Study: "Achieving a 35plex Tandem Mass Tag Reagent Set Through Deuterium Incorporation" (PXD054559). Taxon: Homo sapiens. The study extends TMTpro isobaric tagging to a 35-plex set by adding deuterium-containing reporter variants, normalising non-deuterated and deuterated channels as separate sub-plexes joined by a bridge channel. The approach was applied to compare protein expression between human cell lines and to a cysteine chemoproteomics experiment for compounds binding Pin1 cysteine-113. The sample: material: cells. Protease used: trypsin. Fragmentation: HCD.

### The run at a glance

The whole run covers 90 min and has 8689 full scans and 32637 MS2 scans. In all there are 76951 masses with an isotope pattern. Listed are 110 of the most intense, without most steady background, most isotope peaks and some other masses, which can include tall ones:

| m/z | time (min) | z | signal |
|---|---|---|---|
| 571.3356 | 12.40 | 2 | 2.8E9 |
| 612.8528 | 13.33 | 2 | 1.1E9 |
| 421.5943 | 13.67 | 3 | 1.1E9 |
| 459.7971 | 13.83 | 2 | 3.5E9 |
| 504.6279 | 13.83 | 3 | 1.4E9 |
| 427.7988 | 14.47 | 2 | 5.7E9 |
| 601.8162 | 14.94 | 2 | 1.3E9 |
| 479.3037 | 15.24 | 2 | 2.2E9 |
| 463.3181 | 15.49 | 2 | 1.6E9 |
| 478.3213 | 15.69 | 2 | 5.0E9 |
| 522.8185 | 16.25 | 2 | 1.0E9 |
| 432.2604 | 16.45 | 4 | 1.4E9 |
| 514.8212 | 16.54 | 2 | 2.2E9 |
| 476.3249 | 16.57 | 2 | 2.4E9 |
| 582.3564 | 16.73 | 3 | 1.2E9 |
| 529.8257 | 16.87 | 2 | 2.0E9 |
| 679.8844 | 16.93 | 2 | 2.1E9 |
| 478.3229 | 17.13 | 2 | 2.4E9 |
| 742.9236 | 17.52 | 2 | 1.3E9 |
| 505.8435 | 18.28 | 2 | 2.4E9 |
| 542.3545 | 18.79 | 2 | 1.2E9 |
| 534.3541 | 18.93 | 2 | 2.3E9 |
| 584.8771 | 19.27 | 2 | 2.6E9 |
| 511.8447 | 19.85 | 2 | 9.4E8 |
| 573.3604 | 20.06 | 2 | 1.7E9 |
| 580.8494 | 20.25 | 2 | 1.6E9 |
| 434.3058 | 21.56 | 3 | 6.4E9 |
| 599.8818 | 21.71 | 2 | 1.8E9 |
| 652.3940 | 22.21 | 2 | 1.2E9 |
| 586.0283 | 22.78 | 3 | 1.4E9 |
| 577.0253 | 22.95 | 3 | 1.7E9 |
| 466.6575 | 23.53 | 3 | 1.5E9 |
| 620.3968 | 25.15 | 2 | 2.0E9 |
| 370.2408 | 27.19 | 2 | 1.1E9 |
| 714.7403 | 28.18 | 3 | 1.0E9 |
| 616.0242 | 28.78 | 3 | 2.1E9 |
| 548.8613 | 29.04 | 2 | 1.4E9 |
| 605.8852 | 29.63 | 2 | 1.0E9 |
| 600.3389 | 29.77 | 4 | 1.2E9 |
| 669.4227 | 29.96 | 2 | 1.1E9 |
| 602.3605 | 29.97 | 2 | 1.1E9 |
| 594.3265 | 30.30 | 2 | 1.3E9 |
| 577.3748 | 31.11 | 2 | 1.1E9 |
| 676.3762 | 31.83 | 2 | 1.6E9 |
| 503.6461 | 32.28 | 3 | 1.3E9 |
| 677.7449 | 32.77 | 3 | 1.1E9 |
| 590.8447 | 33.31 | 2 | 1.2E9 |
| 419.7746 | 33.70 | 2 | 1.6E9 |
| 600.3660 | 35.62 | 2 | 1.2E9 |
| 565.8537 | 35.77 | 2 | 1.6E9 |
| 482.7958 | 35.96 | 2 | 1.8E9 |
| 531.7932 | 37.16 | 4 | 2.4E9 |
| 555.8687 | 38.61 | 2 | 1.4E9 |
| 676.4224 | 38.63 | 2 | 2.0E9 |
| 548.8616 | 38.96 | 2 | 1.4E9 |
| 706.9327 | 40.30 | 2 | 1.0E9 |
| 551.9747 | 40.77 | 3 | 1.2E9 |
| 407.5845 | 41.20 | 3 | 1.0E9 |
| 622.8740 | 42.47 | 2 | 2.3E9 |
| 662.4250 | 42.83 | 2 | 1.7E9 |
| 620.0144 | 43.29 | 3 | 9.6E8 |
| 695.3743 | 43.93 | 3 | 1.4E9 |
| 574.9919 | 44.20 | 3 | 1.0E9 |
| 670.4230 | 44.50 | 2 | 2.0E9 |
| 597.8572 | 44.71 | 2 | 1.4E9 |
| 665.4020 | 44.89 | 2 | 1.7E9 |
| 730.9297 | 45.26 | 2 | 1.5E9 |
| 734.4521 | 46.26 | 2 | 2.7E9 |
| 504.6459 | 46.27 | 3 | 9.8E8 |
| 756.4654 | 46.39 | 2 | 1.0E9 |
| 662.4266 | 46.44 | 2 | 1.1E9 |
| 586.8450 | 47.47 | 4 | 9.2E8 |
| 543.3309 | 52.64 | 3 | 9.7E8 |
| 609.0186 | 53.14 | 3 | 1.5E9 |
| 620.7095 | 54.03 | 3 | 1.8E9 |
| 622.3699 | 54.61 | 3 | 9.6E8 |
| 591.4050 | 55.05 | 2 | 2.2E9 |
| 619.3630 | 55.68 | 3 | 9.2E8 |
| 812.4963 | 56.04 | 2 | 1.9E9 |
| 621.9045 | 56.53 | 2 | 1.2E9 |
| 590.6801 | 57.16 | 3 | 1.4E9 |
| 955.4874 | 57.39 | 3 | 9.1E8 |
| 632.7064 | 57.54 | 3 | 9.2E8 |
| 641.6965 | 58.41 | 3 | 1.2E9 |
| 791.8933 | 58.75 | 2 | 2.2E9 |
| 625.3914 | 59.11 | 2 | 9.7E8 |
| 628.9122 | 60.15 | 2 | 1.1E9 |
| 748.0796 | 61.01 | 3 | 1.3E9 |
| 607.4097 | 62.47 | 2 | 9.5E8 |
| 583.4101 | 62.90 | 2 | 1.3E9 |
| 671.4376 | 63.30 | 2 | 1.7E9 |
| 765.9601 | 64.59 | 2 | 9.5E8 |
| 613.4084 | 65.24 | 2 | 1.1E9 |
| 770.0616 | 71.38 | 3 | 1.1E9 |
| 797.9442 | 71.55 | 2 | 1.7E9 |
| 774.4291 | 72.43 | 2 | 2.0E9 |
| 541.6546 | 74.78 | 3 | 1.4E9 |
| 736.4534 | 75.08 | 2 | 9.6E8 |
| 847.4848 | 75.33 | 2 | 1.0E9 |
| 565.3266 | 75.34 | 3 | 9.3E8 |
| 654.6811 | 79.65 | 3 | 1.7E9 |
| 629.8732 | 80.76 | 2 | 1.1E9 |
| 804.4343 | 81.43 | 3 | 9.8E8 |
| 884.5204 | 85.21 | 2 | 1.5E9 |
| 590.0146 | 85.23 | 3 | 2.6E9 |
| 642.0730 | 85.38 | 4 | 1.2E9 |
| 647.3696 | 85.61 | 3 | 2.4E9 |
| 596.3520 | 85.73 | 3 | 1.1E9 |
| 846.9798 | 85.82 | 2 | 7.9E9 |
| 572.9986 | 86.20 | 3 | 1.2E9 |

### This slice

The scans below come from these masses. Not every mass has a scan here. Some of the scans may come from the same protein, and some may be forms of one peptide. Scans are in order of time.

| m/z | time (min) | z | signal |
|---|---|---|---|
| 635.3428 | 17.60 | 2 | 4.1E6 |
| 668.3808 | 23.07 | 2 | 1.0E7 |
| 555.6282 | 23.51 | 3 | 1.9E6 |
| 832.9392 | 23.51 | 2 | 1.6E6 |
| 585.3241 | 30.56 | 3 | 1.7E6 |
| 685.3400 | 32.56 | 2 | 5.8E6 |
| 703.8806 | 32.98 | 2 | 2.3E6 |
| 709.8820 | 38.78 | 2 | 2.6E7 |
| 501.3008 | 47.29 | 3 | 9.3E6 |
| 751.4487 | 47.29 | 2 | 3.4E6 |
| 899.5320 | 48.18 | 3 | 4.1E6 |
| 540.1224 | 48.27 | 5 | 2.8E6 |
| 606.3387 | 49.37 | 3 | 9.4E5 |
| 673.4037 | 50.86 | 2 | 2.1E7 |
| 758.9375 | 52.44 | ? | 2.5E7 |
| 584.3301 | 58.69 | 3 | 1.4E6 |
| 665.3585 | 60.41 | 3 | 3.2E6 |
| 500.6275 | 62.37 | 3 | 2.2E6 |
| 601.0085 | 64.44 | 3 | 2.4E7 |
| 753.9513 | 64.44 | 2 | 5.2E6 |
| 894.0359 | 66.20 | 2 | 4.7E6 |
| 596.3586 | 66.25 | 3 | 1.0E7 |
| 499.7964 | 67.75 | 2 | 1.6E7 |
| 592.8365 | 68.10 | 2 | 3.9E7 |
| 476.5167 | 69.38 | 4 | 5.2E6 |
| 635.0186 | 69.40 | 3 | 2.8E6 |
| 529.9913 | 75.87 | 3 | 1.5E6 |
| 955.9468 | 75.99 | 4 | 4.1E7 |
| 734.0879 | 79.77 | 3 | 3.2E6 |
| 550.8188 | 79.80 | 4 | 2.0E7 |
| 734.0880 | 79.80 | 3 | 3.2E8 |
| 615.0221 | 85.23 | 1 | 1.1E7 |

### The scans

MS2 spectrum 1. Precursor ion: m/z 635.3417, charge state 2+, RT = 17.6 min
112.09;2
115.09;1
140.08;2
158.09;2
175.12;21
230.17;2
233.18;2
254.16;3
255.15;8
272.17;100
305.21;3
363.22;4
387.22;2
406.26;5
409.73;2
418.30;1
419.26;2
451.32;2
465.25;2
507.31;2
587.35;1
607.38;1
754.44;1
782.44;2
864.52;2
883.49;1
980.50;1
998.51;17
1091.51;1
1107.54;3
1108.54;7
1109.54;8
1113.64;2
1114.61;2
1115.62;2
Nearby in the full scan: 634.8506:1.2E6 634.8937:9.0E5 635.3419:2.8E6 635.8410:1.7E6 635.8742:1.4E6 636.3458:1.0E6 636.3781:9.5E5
Peak identities: 112.09 -> immonium R-NH3, 158.09 -> y1-NH3, 175.12 -> y1, 254.16 -> y2-H2O, 255.15 -> y2-NH3, 272.17 -> y2, 305.21 -> intact tag, 406.26 -> b1, 507.31 -> b2, 607.38 -> a3, 754.44 -> a4, 782.44 -> b4, 883.49 -> b5, 980.50 -> b6-H2O, 998.51 -> b6
Hits: {"[+304.2071]-TTQFTDPR": "99%"}
From: E3 ubiquitin-protein ligase SMURF1 (SMURF1, Q9HCE7) (or a close relative)

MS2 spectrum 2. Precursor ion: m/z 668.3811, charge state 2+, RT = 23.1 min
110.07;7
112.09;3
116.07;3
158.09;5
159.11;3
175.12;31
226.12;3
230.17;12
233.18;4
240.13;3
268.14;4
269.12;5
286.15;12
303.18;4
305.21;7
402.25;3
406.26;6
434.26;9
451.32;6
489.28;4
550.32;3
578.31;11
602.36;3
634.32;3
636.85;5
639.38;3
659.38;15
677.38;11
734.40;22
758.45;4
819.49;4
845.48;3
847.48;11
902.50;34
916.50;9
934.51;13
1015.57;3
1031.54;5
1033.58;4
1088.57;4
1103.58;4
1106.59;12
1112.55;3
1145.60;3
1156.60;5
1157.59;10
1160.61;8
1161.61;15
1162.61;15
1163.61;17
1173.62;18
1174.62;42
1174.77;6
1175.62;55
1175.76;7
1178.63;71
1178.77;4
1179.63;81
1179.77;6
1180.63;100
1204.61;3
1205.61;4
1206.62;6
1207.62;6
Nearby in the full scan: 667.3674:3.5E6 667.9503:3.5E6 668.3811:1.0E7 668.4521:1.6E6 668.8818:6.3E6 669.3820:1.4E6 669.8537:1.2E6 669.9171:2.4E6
Peak identities: 112.09 -> immonium R-NH3, 158.09 -> y1-NH3, 175.12 -> y1, 286.15 -> y2-NH3, 303.18 -> y2, 305.21 -> intact tag, 402.25 -> y3, 406.26 -> a1, 434.26 -> b1, 489.28 -> y4, 550.32 -> a3, 578.31 -> b3, 602.36 -> y5, 659.38 -> y6, 677.38 -> b4, 734.40 -> b5, 758.45 -> y7, 819.49 -> a6, 845.48 -> y8, 847.48 -> b6, 902.50 -> y9, 916.50 -> b7-H2O, 934.51 -> b7, 1015.57 -> b8-H2O, 1033.58 -> b8
Hits: {"[+304.2071]-EGSVGLSVQR": "99%"}
From: Cell division cycle 7-related protein kinase (CDC7, O00311)

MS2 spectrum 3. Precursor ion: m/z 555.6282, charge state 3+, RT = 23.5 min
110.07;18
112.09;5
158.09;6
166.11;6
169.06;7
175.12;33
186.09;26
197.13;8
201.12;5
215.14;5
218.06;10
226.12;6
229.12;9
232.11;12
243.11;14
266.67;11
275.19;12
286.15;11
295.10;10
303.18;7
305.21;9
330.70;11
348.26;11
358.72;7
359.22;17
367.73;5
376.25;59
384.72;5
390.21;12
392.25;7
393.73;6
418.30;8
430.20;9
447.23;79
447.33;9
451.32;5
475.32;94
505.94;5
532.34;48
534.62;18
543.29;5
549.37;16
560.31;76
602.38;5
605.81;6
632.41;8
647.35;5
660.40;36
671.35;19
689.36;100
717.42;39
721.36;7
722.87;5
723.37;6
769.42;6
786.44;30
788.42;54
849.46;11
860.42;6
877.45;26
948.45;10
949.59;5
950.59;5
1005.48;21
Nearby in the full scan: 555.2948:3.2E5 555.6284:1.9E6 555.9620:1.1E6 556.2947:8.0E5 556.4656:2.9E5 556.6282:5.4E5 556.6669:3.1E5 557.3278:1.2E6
Peak identities: 112.09 -> immonium R-NH3, 158.09 -> y1-NH3, 175.12 -> y1, 186.09 -> internal GQ, 201.12 -> internal VE-CO, 218.06 -> internal GC[+57.0215], 229.12 -> internal VE, 243.11 -> internal GQG, 286.15 -> y2-NH3, 303.18 -> y2, 305.21 -> intact tag, 348.26 -> a1, 376.25 -> b1, 390.21 -> y3, 430.20 -> y4-NH3, 447.23 -> y4, 447.33 -> a2, 475.32 -> b2, 532.34 -> b3, 543.29 -> y5-NH3, 560.31 -> y5, 632.41 -> a4, 660.40 -> b4, 671.35 -> y6-H2O, 689.36 -> y6, 717.42 -> b5, 788.42 -> y7, 849.46 -> a6, 860.42 -> b6-NH3, 877.45 -> b6, 948.45 -> y8, 1005.48 -> y9
Hits: {"[+304.2071]-AVGQGC[+57.0215]VEIGSQR": "99%"}
From: Retinoblastoma-associated protein (RB1, P06400)

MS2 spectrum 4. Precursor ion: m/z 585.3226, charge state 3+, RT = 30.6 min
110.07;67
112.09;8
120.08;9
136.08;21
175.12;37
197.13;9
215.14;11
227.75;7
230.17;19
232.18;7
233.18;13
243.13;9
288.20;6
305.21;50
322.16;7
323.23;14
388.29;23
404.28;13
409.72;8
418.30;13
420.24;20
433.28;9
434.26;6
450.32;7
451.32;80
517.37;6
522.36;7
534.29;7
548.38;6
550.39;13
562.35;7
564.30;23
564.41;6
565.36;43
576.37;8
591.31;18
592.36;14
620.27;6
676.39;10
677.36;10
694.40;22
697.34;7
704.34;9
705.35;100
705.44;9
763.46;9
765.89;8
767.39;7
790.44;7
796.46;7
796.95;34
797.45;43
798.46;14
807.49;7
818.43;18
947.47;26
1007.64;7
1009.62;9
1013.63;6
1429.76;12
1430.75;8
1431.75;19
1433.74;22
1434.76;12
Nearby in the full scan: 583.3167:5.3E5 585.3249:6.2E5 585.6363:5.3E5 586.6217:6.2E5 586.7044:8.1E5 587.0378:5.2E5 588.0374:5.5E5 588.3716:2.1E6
Peak identities: 305.21 -> intact tag, 420.24 -> b1, 451.32 -> y1, 534.29 -> b2, 565.36 -> y2, 591.31 -> b3, 676.39 -> y3-H2O, 677.36 -> a4, 694.40 -> y3, 705.35 -> b4, 790.44 -> a5, 807.49 -> y4, 818.43 -> b5, 947.47 -> b6
Hits: {"[+304.2071]-DNGNIELENK[+304.2071]": "99%"}
From: Ubiquitin carboxyl-terminal hydrolase 16 (USP16, Q9Y5T5)

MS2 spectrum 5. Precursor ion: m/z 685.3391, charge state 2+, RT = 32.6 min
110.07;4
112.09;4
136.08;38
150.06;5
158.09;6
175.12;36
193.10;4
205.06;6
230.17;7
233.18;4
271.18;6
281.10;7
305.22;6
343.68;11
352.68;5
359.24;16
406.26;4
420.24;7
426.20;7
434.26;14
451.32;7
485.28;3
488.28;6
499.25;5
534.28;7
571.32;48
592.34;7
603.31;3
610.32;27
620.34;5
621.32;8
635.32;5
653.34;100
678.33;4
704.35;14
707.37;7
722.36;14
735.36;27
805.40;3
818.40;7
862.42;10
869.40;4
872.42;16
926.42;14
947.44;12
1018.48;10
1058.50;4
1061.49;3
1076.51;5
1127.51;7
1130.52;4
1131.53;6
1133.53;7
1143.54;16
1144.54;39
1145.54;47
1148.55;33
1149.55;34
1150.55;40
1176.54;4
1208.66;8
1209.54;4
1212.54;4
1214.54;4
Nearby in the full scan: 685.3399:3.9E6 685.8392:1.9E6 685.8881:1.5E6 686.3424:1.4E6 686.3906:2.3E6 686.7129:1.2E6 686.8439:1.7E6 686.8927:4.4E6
Peak identities: 112.09 -> immonium R-NH3, 158.09 -> y1-NH3, 175.12 -> y1, 271.18 -> y2-NH3, 305.22 -> intact tag, 359.24 -> y3, 406.26 -> a1, 434.26 -> b1, 488.28 -> y4, 571.32 -> y5-CH4SO, 592.34 -> a2, 620.34 -> b2, 635.32 -> y5, 653.34 -> precursor-CH4SO(2+), 707.37 -> a3, 735.36 -> b3, 818.40 -> b4-CH4SO, 872.42 -> y7-CH4SO, 947.44 -> b5-CH4SO, 1018.48 -> b6-CH4SO
Hits: {"[+304.2071]-EWDM[+15.9949]EALR": "99%"}
From: Cytoskeleton-associated protein 4 (CKAP4, Q07065)

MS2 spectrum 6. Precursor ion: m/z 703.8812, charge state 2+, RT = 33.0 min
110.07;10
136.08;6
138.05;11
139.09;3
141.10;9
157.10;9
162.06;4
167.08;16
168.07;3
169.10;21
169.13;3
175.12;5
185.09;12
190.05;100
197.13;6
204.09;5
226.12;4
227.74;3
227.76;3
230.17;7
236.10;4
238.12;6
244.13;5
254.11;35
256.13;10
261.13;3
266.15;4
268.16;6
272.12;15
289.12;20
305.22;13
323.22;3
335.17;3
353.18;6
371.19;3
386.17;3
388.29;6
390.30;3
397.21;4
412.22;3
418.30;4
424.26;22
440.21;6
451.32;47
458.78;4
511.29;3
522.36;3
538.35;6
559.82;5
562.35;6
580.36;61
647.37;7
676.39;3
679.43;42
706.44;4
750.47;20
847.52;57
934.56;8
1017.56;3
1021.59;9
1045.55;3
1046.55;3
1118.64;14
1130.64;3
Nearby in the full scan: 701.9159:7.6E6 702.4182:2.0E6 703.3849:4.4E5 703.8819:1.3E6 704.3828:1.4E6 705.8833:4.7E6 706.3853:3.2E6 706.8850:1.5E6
Peak identities: 141.10 -> internal PA-CO, 157.10 -> internal PS-CO, 162.06 -> a1, 167.08 -> internal PS-H2O, 169.10 -> internal PA, 169.13 -> internal VP-CO, 185.09 -> internal PS, 190.05 -> b1, 197.13 -> internal VP, 238.12 -> internal SPA-H2O, 254.11 -> internal PSS-H2O, 256.13 -> internal SPA, 261.13 -> a2, 268.16 -> internal PAV, 272.12 -> internal PSS, 289.12 -> b2, 305.22 -> intact tag, 371.19 -> internal VPSS, 386.17 -> b3, 397.21 -> internal PAVE, 424.26 -> y5(2+), 440.21 -> internal PSSPA, 451.32 -> y1, 458.78 -> y6-H2O(2+), 559.82 -> y8(2+), 562.35 -> y2-H2O, 580.36 -> y2, 679.43 -> y3, 750.47 -> y4, 847.52 -> y5, 934.56 -> y6, 1021.59 -> y7, 1118.64 -> y8
Hits: {"[+42.0106]-M[+15.9949]VPSSPAVEK[+304.2071]": "99%"}
From: Reduced folate transporter (SLC19A1, P41440)

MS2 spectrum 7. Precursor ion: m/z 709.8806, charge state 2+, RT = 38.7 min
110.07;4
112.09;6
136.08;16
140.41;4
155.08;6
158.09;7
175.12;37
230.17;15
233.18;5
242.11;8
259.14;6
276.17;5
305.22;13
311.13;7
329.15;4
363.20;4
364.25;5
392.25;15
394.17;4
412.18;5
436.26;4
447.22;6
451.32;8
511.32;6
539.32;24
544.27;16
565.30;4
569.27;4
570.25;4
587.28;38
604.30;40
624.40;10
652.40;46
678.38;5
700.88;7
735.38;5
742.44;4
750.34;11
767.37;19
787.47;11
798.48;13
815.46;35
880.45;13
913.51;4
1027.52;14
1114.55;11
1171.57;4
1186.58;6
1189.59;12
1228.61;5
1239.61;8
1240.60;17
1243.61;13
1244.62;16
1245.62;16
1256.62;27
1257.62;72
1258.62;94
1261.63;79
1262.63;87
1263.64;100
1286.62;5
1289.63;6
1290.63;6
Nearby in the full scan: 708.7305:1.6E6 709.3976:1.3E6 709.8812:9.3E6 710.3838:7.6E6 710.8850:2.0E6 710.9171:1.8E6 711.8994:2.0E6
Peak identities: 112.09 -> immonium R-NH3, 136.08 -> immonium Y, 158.09 -> y1-NH3, 175.12 -> y1, 242.11 -> internal PGS, 259.14 -> y2-NH3, 276.17 -> y2, 305.22 -> intact tag, 329.15 -> internal PGSS, 363.20 -> y3, 364.25 -> a1, 392.25 -> b1, 511.32 -> a2, 539.32 -> b2, 587.28 -> y6-NH3, 604.30 -> y6, 624.40 -> a3, 652.40 -> b3, 700.88 -> precursor-H2O(2+), 750.34 -> y7-NH3, 767.37 -> y7, 787.47 -> a4, 815.46 -> b4, 880.45 -> y8, 1027.52 -> y9
Hits: {"[+304.2071]-SFLYPGSSTR": "99%"}
From: Denticleless protein homolog (DTL, Q9NZJ0)

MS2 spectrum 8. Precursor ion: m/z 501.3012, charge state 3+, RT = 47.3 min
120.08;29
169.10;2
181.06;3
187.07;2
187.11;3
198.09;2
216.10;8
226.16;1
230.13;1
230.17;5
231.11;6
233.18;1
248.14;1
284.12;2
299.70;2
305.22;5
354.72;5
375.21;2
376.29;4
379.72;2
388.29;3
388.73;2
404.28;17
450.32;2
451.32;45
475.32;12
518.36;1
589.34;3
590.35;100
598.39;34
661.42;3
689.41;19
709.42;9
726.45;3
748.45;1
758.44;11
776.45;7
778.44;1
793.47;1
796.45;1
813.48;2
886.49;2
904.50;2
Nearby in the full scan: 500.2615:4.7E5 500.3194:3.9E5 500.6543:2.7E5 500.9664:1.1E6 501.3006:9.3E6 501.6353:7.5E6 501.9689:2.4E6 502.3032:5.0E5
Peak identities: 120.08 -> immonium F, 169.10 -> internal VS-H2O, 187.07 -> internal AD, 187.11 -> internal VS, 198.09 -> internal SQ-H2O, 216.10 -> internal SQ, 226.16 -> y1(2+), 299.70 -> y2(2+), 305.22 -> intact tag, 376.29 -> a1, 404.28 -> b1, 451.32 -> y1, 475.32 -> b2, 590.35 -> b3, 598.39 -> y2, 661.42 -> a4, 689.41 -> b4, 709.42 -> y3-NH3, 726.45 -> y3, 748.45 -> a5, 758.44 -> b5-H2O, 776.45 -> b5, 796.45 -> y4-NH3, 813.48 -> y4, 886.49 -> b6-H2O, 904.50 -> b6
Hits: {"[+304.2071]-VADVSQFK[+304.2071]": "99%"}
From: Protein lin-9 homolog (LIN9, Q5TKA1)

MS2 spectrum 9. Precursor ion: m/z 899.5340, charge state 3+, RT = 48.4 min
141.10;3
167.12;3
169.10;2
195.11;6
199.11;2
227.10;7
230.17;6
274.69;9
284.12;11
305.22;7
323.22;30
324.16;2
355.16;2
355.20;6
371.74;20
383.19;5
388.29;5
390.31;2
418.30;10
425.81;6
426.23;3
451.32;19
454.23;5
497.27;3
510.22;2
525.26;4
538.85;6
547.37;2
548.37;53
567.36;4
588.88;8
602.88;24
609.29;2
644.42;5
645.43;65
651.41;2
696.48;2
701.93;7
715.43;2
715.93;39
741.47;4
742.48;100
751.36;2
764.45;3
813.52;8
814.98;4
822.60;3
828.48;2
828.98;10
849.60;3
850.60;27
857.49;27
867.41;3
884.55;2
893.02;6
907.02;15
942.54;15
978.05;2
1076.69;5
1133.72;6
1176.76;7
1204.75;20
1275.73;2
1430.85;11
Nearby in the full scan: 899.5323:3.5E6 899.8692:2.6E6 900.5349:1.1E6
Peak identities: 141.10 -> internal AP-CO, 167.12 -> internal PP-CO, 169.10 -> internal AP, 195.11 -> internal PP, 199.11 -> internal PE-CO, 227.10 -> internal PE, 274.69 -> y2(2+), 284.12 -> internal PEG, 305.22 -> intact tag, 323.22 -> y3(2+), 324.16 -> internal PEP, 355.16 -> internal PEGA, 371.74 -> y4(2+), 383.19 -> internal PEGV, 390.31 -> a1, 418.30 -> b1, 425.81 -> b2(2+), 451.32 -> y1, 454.23 -> internal PEGVA, 510.22 -> internal PEPEG, 525.26 -> internal PEGVAA, 538.85 -> b4(2+), 548.37 -> y2, 567.36 -> b5(2+), 602.88 -> b6(2+), 609.29 -> internal PEPEGV, 645.43 -> y3, 651.41 -> b7(2+), 715.93 -> b8(2+), 742.48 -> y4, 764.45 -> b9(2+), 813.52 -> y5, 822.60 -> a2, 828.98 -> b10(2+), 850.60 -> b2, 857.49 -> b11(2+), 884.55 -> y6, 907.02 -> b12(2+), 942.54 -> b13(2+), 978.05 -> b14(2+), 1076.69 -> b4, 1133.72 -> b5, 1176.76 -> a6, 1204.75 -> b6, 1430.85 -> b8
Hits: {"[+304.2071]-LK[+304.2071]PEGAPEPEGVAAPPPK[+304.2071]": "99%"}
From: Phosphatidylinositol 3,4,5-trisphosphate 5-phosphatase 2 (INPPL1, O15357)

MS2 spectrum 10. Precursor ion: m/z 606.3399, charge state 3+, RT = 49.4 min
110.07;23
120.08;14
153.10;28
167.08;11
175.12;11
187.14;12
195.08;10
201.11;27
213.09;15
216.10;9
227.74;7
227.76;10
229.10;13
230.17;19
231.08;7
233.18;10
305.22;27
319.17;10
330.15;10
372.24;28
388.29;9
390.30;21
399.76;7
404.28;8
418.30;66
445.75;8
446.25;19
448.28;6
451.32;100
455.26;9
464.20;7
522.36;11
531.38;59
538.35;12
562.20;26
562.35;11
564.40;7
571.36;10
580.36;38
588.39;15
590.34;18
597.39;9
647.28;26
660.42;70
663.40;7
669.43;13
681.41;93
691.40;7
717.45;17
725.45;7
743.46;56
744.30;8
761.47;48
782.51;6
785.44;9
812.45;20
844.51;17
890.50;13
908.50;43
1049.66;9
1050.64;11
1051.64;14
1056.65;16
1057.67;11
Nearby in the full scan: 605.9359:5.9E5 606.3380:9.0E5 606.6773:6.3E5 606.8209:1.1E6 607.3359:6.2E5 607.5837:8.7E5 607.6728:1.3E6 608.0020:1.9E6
Peak identities: 201.11 -> internal PM-CO, 229.10 -> internal PM, 305.22 -> intact tag, 330.15 -> internal PMT, 390.30 -> a1, 418.30 -> b1, 446.25 -> y5-H2O(2+), 451.32 -> y1, 455.26 -> y5(2+), 531.38 -> b2, 562.35 -> y2-H2O, 580.36 -> y2, 660.42 -> b3, 663.40 -> y3-H2O, 681.41 -> y3, 743.46 -> b4-H2O, 761.47 -> b4, 812.45 -> y4, 844.51 -> b5-CH4SO, 890.50 -> b5-H2O, 908.50 -> b5
Hits: {"[+304.2071]-IIETM[+15.9949]PMTEK[+304.2071]": "99%"}
From: Acyl-CoA-binding domain-containing protein 5 (ACBD5, Q5T8D3)

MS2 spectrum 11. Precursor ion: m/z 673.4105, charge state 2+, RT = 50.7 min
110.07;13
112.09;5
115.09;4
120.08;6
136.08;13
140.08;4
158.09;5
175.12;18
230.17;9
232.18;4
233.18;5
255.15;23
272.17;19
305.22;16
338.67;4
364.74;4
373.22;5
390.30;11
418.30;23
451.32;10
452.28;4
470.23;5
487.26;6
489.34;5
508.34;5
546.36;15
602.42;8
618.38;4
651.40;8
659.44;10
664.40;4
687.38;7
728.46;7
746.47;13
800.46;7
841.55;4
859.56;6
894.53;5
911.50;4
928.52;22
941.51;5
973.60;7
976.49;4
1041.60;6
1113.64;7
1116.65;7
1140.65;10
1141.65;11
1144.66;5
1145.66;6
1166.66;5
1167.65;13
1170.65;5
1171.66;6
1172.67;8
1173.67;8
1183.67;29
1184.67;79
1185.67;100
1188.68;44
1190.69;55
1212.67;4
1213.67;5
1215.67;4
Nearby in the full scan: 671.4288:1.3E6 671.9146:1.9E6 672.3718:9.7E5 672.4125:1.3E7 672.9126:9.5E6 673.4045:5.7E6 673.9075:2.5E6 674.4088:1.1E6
Peak identities: 112.09 -> immonium R-NH3, 158.09 -> y1-NH3, 175.12 -> y1, 255.15 -> y2-NH3, 272.17 -> y2, 305.22 -> intact tag, 373.22 -> y3, 390.30 -> a1, 418.30 -> b1, 470.23 -> y4-NH3, 487.26 -> y4, 546.36 -> b2, 659.44 -> b3, 664.40 -> precursor-H2O(2+), 687.38 -> y6, 728.46 -> b4-H2O, 746.47 -> b4, 800.46 -> y7, 841.55 -> b5-H2O, 859.56 -> b5, 911.50 -> y8-NH3, 928.52 -> y8, 973.60 -> b6
Hits: {"[+304.2071]-IQLSINTPR": "99%"}
From: Fanconi anemia group A protein (FANCA, O15360)

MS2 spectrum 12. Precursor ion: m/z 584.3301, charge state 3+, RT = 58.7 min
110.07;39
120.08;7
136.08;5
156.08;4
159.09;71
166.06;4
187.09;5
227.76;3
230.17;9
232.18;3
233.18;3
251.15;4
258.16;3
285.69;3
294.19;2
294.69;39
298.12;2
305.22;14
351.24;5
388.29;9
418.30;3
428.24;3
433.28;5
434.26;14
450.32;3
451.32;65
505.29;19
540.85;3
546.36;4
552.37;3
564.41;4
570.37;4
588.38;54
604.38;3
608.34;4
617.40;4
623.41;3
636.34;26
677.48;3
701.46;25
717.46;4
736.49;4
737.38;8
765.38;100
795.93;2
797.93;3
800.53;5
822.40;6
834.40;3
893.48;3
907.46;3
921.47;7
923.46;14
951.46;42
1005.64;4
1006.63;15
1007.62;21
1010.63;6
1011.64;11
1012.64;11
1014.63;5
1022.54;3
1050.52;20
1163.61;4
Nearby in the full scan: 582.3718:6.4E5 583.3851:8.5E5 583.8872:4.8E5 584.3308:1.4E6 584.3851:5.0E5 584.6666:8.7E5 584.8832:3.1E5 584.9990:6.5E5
Peak identities: 110.07 -> immonium H, 159.09 -> immonium W, 251.15 -> internal IH, 294.69 -> y2(2+), 305.22 -> intact tag, 351.24 -> y3(2+), 434.26 -> b1, 451.32 -> y1, 505.29 -> b2, 570.37 -> y2-H2O, 588.38 -> y2, 608.34 -> a3, 636.34 -> b3, 701.46 -> y3, 737.38 -> a4, 765.38 -> b4, 800.53 -> y4, 923.46 -> a5, 951.46 -> b5, 1022.54 -> a6, 1050.52 -> b6, 1163.61 -> b7
Hits: {"[+304.2071]-EAMEWVIHK[+304.2071]": "99%"}
From: PRELI domain containing protein 3B (PRELID3B, Q9Y3B1)

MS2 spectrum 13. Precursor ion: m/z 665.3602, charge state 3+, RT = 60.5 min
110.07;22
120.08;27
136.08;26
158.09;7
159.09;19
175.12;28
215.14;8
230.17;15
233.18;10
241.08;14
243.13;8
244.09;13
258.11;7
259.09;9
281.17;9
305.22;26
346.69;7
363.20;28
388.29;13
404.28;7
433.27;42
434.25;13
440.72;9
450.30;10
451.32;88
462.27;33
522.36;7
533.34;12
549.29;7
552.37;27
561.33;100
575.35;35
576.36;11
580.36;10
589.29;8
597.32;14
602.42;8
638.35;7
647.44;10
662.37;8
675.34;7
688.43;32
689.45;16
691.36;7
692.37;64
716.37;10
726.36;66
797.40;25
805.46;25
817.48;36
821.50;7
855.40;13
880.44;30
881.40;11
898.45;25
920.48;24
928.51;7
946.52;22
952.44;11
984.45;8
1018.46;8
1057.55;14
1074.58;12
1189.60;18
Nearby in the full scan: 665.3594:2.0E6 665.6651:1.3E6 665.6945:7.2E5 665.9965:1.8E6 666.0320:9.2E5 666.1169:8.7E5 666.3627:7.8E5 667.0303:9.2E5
Peak identities: 158.09 -> y1-NH3, 175.12 -> y1, 215.14 -> internal EL-CO, 241.08 -> internal EE-H2O, 243.13 -> internal EL, 244.09 -> internal DQ, 258.11 -> internal QE, 259.09 -> internal EE, 305.22 -> intact tag, 363.20 -> y3, 433.27 -> b1, 462.27 -> y4, 533.34 -> a2, 561.33 -> b2, 575.35 -> y5, 675.34 -> b3-NH3, 688.43 -> y6, 692.37 -> b3, 805.46 -> b4, 817.48 -> y7, 920.48 -> b5, 928.51 -> y8-H2O, 946.52 -> y8, 1057.55 -> y9-NH3, 1074.58 -> y9, 1189.60 -> y10
Hits: {"[+304.2071]-QQMLDQEELLVSTR": "99%"}
From: Kinesin heavy chain isoform 5A (KIF5A, Q12840)

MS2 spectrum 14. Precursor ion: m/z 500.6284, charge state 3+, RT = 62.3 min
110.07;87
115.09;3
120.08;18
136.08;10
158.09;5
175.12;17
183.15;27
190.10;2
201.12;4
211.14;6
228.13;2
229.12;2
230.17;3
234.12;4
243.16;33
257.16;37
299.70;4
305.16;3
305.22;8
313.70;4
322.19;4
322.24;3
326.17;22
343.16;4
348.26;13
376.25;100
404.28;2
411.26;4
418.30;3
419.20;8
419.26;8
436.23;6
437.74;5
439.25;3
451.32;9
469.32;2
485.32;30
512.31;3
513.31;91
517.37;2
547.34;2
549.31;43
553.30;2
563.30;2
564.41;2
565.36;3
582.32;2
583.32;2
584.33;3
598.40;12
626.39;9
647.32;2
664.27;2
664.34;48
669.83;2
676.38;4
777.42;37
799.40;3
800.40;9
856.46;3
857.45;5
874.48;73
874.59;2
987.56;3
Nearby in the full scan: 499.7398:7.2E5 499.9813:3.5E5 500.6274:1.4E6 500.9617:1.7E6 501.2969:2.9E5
Peak identities: 110.07 -> immonium H, 120.08 -> immonium F, 158.09 -> y1-NH3, 175.12 -> y1, 183.15 -> internal LP-CO, 201.12 -> internal LD-CO, 211.14 -> internal LP, 228.13 -> internal IN, 229.12 -> internal LD, 257.16 -> b2(2+), 305.16 -> y2-NH3, 305.22 -> intact tag, 313.70 -> b3(2+), 322.19 -> y2, 326.17 -> internal PLD, 343.16 -> internal DIN, 348.26 -> a1, 376.25 -> b1, 419.20 -> y3-NH3, 436.23 -> y3, 437.74 -> y7(2+), 439.25 -> internal LPLD, 485.32 -> a2, 513.31 -> b2, 549.31 -> y4, 553.30 -> internal PLDIN, 598.40 -> a3, 626.39 -> b3, 647.32 -> y5-NH3, 664.34 -> y5, 777.42 -> y6, 856.46 -> y7-H2O, 857.45 -> y7-NH3, 874.48 -> y7, 987.56 -> y8
Hits: {"[+304.2071]-AHLPLDINFR": "99%"}
From: Laminin subunit alpha-4 (LAMA4, Q16363)

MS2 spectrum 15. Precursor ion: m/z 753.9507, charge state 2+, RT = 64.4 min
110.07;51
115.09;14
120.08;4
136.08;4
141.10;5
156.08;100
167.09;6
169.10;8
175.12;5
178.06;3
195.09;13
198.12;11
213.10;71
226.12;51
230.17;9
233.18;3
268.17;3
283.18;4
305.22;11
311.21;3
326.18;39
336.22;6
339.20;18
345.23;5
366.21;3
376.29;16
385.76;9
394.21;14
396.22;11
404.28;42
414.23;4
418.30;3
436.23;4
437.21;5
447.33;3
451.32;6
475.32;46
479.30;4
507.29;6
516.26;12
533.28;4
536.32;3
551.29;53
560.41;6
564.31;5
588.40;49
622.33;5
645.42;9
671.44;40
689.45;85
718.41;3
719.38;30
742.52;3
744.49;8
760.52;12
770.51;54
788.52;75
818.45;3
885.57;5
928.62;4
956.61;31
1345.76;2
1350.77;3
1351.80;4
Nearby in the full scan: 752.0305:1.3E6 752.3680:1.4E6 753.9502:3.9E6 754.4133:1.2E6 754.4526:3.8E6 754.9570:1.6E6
Peak identities: 110.07 -> immonium H, 141.10 -> internal PA-CO, 156.08 -> y1, 169.10 -> internal PA, 195.09 -> y2-H2O, 198.12 -> internal PQ-CO, 213.10 -> y2, 226.12 -> internal PQ, 268.17 -> internal VPA, 305.22 -> intact tag, 326.18 -> y3, 339.20 -> internal PQL, 376.29 -> a1, 394.21 -> internal PAPQ, 396.22 -> internal PQLG, 404.28 -> b1, 437.21 -> y4-NH3, 447.33 -> a2, 475.32 -> b2, 507.29 -> internal PAPQL, 551.29 -> y5, 560.41 -> a3, 564.31 -> internal PAPQLG, 588.40 -> b3, 622.33 -> y6, 671.44 -> b4-H2O, 689.45 -> b4, 719.38 -> y7, 760.52 -> a5, 770.51 -> b5-H2O, 788.52 -> b5, 818.45 -> y8, 885.57 -> b6, 928.62 -> a7, 956.61 -> b7
Hits: {"[+304.2071]-VAITVPAPQLGH": "99%"}
From: Phosphatidylinositol 3,4,5-trisphosphate 5-phosphatase 2 (INPPL1, O15357)

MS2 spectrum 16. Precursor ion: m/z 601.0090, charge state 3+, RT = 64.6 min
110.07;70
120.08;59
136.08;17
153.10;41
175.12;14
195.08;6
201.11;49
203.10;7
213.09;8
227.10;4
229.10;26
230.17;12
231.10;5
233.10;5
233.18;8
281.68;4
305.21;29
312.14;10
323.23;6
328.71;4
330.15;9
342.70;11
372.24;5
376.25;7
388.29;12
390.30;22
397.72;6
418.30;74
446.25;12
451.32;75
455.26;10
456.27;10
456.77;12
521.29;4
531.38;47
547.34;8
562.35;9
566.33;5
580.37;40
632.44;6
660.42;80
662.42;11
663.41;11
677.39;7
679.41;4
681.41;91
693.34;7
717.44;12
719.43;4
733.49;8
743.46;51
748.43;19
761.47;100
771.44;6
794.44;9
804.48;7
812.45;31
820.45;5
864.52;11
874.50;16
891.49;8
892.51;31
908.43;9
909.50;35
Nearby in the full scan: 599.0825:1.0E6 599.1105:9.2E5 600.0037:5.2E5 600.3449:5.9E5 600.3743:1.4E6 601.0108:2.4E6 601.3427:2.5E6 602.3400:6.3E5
Compared with scan 10, the neutral mass is about 15.99 Da lighter. Shared peaks include that scan's b2, b3, b4, y1, y2, y3, y4 and y5(2+). Moved by the same mass: scan 10's b5 to 892.51.
Peak identities: 201.11 -> internal MP-CO, 203.10 -> internal ET-CO, 213.09 -> internal ET-H2O, 229.10 -> internal MP, 231.10 -> internal ET, 233.10 -> internal TM, 281.68 -> y2-H2O(2+), 305.21 -> intact tag, 312.14 -> internal TMP-H2O, 330.15 -> internal TMP, 390.30 -> a1, 397.72 -> y4-H2O(2+), 418.30 -> b1, 446.25 -> y5-H2O(2+), 451.32 -> y1, 455.26 -> y5(2+), 531.38 -> b2, 562.35 -> y2-H2O, 580.37 -> y2, 632.44 -> a3, 660.42 -> b3, 681.41 -> y3, 743.46 -> b4-H2O, 761.47 -> b4, 794.44 -> y4-H2O, 812.45 -> y4, 864.52 -> a5, 874.50 -> b5-H2O, 891.49 -> y5-H2O, 892.51 -> b5, 909.50 -> y5
Hits: {"[+304.2071]-IIETMPMTEK[+304.2071]": "99%"}
From: Acyl-CoA-binding domain-containing protein 5 (ACBD5, Q5T8D3)

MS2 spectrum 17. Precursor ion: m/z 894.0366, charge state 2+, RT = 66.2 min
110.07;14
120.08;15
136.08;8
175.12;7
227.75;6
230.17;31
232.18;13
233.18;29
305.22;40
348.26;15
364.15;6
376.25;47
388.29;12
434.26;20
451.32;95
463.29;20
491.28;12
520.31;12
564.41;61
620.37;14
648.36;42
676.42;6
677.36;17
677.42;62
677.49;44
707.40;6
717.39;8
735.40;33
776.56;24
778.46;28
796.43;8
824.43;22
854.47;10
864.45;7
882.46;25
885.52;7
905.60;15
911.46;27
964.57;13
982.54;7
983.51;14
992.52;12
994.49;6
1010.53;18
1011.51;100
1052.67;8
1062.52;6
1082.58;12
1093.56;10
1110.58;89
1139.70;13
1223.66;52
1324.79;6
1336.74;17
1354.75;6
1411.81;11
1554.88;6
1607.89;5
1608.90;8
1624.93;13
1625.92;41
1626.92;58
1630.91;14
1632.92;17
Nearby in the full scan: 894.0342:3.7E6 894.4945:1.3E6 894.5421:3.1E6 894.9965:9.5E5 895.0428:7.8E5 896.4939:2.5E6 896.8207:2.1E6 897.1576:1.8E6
Peak identities: 120.08 -> immonium F, 305.22 -> intact tag, 348.26 -> a1, 364.15 -> internal SFE, 376.25 -> b1, 451.32 -> y1, 463.29 -> b2, 520.31 -> b3, 564.41 -> y2, 620.37 -> a4, 648.36 -> b4, 677.49 -> y3, 707.40 -> a5, 717.39 -> b5-H2O, 735.40 -> b5, 776.56 -> y4, 854.47 -> a6, 864.45 -> b6-H2O, 882.46 -> b6, 885.52 -> precursor-NH3(2+), 905.60 -> y5, 983.51 -> a7, 994.49 -> b7-NH3, 1011.51 -> b7, 1052.67 -> y6, 1082.58 -> a8, 1110.58 -> b8, 1139.70 -> y7, 1223.66 -> b9, 1324.79 -> y9, 1336.74 -> b10, 1411.81 -> y10
Hits: {"[+304.2071]-ASGQSFEVILK[+304.2071]": "99%"}
From: Stathmin-3 (STMN3, Q9NZ72)

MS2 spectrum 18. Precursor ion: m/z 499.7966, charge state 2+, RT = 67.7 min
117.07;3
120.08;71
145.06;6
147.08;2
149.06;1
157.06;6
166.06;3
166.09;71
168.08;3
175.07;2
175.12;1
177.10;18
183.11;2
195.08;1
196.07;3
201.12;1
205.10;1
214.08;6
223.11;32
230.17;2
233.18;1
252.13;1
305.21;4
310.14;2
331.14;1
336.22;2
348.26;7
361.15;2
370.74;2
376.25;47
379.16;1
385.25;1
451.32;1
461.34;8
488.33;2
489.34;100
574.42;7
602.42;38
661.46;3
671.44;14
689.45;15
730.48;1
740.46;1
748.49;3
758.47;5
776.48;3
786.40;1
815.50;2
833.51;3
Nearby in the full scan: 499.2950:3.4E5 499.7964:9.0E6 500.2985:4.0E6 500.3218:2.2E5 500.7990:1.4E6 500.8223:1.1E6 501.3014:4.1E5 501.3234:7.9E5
Peak identities: 117.07 -> internal SG-CO, 120.08 -> immonium F, 145.06 -> internal SG, 147.08 -> internal SS-CO, 157.06 -> internal SS-H2O, 166.09 -> y1, 175.07 -> internal SS, 183.11 -> internal LS-H2O, 201.12 -> internal LS, 205.10 -> y2-H2O, 223.11 -> y2, 305.21 -> intact tag, 310.14 -> y3, 348.26 -> a1, 376.25 -> b1, 379.16 -> y4-H2O, 461.34 -> a2, 489.34 -> b2, 574.42 -> a3, 602.42 -> b3, 661.46 -> a4, 671.44 -> b4-H2O, 689.45 -> b4, 748.49 -> a5, 758.47 -> b5-H2O, 776.48 -> b5, 815.50 -> b6-H2O, 833.51 -> b6
Hits: {"[+304.2071]-ALLSSGF": "70%", "none of these": "30%"}

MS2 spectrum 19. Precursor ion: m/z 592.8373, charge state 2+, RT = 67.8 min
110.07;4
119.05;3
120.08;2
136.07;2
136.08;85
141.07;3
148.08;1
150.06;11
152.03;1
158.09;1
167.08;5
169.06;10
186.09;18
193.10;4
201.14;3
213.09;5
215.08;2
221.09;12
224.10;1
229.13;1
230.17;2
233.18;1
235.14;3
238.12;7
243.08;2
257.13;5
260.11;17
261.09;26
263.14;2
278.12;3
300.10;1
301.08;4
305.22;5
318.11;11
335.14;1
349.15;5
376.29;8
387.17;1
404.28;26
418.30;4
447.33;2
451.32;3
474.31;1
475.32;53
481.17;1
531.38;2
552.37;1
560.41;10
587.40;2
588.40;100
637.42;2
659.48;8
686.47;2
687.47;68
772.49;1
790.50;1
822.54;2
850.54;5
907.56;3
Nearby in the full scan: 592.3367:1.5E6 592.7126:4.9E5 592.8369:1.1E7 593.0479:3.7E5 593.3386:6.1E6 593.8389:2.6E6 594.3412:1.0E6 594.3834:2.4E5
Peak identities: 136.08 -> immonium Y, 150.06 -> y1, 158.09 -> internal GQ-CO, 186.09 -> internal GQ, 193.10 -> internal YG-CO, 221.09 -> internal YG, 235.14 -> internal VY-CO, 260.11 -> y2-H2O, 261.09 -> y2-NH3, 263.14 -> internal VY, 278.12 -> y2, 305.22 -> intact tag, 318.11 -> y3-NH3, 335.14 -> y3, 349.15 -> internal YGQ, 376.29 -> a1, 404.28 -> b1, 447.33 -> a2, 475.32 -> b2, 481.17 -> y4-NH3, 560.41 -> a3, 588.40 -> b3, 659.48 -> a4, 687.47 -> b4, 822.54 -> a5, 850.54 -> b5, 907.56 -> b6
Hits: {"[+304.2071]-VALVYGQM": "99%"}
From: ATP synthase F(1) complex subunit beta, mitochondrial (ATP5F1B, P06576)

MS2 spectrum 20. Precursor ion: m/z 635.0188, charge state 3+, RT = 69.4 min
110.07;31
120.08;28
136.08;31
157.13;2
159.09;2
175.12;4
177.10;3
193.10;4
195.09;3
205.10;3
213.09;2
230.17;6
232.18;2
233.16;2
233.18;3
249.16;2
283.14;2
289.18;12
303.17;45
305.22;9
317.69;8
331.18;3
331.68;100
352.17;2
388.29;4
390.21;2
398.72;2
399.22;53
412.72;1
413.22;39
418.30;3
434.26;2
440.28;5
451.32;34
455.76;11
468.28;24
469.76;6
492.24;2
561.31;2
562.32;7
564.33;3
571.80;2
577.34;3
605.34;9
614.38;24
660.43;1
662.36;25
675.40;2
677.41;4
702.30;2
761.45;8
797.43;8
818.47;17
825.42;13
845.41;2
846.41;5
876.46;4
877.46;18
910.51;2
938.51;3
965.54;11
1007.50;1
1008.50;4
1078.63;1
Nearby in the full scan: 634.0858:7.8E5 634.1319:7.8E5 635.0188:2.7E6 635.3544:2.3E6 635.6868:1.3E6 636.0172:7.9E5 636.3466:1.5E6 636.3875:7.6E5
Peak identities: 110.07 -> immonium H, 120.08 -> immonium F, 136.08 -> immonium Y, 177.10 -> internal FG-CO, 195.09 -> internal HG, 205.10 -> internal FG, 303.17 -> b2(2+), 305.22 -> intact tag, 331.68 -> b3(2+), 352.17 -> internal FGF, 413.22 -> b4(2+), 440.28 -> a1, 451.32 -> y1, 468.28 -> b1, 469.76 -> b5(2+), 571.80 -> b7(2+), 577.34 -> a2, 605.34 -> b2, 614.38 -> y2, 662.36 -> b3, 761.45 -> y3, 797.43 -> a4, 818.47 -> y4, 825.42 -> b4, 910.51 -> a5, 938.51 -> b5, 965.54 -> y5, 1078.63 -> y6
Hits: {"[+304.2071]-YHGYIFGFYK[+304.2071]": "99%"}
From: Beta-hexosaminidase subunit beta (HEXB, P07686)

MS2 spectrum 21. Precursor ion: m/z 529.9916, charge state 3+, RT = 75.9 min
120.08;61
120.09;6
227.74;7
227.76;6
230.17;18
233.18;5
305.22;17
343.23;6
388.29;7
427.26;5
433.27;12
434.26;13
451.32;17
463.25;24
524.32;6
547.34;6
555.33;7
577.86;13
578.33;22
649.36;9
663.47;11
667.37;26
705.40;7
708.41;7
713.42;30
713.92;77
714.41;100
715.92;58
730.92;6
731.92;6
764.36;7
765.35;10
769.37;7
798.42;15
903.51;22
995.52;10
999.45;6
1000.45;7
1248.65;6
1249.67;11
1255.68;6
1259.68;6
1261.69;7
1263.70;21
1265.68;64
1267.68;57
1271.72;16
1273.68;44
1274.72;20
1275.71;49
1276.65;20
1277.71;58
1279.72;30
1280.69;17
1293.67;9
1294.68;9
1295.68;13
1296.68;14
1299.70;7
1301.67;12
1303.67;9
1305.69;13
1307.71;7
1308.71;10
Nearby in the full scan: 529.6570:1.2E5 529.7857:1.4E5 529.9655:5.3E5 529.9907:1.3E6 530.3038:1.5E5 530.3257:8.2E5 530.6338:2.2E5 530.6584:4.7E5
Peak identities: -
Hits: unknown

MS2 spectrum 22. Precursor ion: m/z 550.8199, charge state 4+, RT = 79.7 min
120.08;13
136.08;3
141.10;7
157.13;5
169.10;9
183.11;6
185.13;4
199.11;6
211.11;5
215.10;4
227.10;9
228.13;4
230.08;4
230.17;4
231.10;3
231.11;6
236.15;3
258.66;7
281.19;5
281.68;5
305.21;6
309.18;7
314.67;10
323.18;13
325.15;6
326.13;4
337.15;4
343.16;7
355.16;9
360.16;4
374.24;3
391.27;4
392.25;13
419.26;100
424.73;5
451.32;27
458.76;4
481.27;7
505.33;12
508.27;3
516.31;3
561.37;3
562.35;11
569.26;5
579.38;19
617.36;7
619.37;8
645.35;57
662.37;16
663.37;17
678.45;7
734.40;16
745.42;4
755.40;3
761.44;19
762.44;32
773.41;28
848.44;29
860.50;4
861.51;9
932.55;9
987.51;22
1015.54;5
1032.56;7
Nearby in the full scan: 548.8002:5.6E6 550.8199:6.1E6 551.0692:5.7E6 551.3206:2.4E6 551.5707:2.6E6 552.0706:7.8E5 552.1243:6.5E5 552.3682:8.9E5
Peak identities: 120.08 -> immonium F, 281.68 -> y2-NH3(2+), 305.21 -> intact tag, 343.16 -> internal IND, 392.25 -> b1, 451.32 -> y1, 505.33 -> b2, 561.37 -> y2-H2O, 562.35 -> y2-NH3, 579.38 -> y2, 619.37 -> b3, 678.45 -> y3, 734.40 -> b4, 848.44 -> b5, 1015.54 -> b7-NH3, 1032.56 -> b7
Hits: {"[+304.2071]-SINDNIAIFTEVQK[+304.2071]": "99%"}
From: Cytoskeleton-associated protein 4 (CKAP4, Q07065)

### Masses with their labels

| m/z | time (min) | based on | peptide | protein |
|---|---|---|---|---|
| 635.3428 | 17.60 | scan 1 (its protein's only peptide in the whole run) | [+304.2071]-TTQFTDPR | SMURF1 (or a close relative) (rests on one peptide) |
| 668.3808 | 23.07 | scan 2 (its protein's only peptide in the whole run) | [+304.2071]-EGSVGLSVQR | CDC7 (rests on one peptide) |
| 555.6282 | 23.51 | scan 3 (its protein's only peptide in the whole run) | [+304.2071]-AVGQGC[+57.0215]VEIGSQR | RB1 (rests on one peptide) |
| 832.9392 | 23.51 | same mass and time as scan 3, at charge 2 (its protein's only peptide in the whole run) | [+304.2071]-AVGQGC[+57.0215]VEIGSQR | RB1 (rests on one peptide) |
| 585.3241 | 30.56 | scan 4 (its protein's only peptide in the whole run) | [+304.2071]-DNGNIELENK[+304.2071] | USP16 (rests on one peptide) |
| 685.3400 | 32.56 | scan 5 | [+304.2071]-EWDM[+15.9949]EALR | CKAP4 |
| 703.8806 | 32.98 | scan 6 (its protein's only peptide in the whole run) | [+42.0106]-M[+15.9949]VPSSPAVEK[+304.2071] | SLC19A1 (rests on one peptide) |
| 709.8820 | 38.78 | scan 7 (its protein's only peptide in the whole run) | [+304.2071]-SFLYPGSSTR | DTL (rests on one peptide) |
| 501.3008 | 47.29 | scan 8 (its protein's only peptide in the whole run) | [+304.2071]-VADVSQFK[+304.2071] | LIN9 (rests on one peptide) |
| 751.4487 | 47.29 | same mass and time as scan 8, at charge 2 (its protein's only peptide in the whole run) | [+304.2071]-VADVSQFK[+304.2071] | LIN9 (rests on one peptide) |
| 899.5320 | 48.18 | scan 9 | [+304.2071]-LK[+304.2071]PEGAPEPEGVAAPPPK[+304.2071] | INPPL1 |
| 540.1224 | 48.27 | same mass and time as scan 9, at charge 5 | [+304.2071]-LK[+304.2071]PEGAPEPEGVAAPPPK[+304.2071] | INPPL1 |
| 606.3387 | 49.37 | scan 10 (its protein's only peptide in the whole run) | [+304.2071]-IIETM[+15.9949]PMTEK[+304.2071] | ACBD5 (rests on one peptide) |
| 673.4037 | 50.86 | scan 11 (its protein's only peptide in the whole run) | [+304.2071]-IQLSINTPR | FANCA (rests on one peptide) |
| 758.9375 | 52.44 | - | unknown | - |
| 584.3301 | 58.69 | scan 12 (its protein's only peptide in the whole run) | [+304.2071]-EAMEWVIHK[+304.2071] | PRELID3B (rests on one peptide) |
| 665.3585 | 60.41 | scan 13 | [+304.2071]-QQMLDQEELLVSTR | KIF5A |
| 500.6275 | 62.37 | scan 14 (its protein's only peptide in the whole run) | [+304.2071]-AHLPLDINFR | LAMA4 (rests on one peptide) |
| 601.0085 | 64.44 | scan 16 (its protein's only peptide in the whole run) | [+304.2071]-IIETMPMTEK[+304.2071] | ACBD5 (rests on one peptide) |
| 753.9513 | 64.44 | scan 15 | [+304.2071]-VAITVPAPQLGH | INPPL1 |
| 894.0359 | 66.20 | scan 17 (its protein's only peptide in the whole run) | [+304.2071]-ASGQSFEVILK[+304.2071] | STMN3 (rests on one peptide) |
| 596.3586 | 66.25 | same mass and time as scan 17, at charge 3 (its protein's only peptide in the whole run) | [+304.2071]-ASGQSFEVILK[+304.2071] | STMN3 (rests on one peptide) |
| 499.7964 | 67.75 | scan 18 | [+304.2071]-ALLSSGF (uncertain) | - |
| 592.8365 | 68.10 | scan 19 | [+304.2071]-VALVYGQM | ATP5F1B |
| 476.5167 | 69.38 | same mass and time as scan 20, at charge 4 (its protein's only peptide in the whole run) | [+304.2071]-YHGYIFGFYK[+304.2071] | HEXB (rests on one peptide) |
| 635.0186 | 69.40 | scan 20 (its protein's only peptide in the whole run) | [+304.2071]-YHGYIFGFYK[+304.2071] | HEXB (rests on one peptide) |
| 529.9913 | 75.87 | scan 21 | unknown | - |
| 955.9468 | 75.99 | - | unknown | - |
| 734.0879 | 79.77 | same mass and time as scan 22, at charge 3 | [+304.2071]-SINDNIAIFTEVQK[+304.2071] | CKAP4 |
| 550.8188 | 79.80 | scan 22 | [+304.2071]-SINDNIAIFTEVQK[+304.2071] | CKAP4 |
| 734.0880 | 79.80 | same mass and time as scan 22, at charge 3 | [+304.2071]-SINDNIAIFTEVQK[+304.2071] | CKAP4 |
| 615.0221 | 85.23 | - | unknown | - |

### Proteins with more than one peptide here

- Scans 5 and 22: 2 peptides of Cytoskeleton-associated protein 4 (CKAP4, Q07065). These scans cover residues 247-260 and 304-311 of its 602 residues.
- Scans 9 and 15: 2 peptides of Phosphatidylinositol 3,4,5-trisphosphate 5-phosphatase 2 (INPPL1, O15357). These scans cover residues 961-978 and 1017-1028 of its 1258 residues.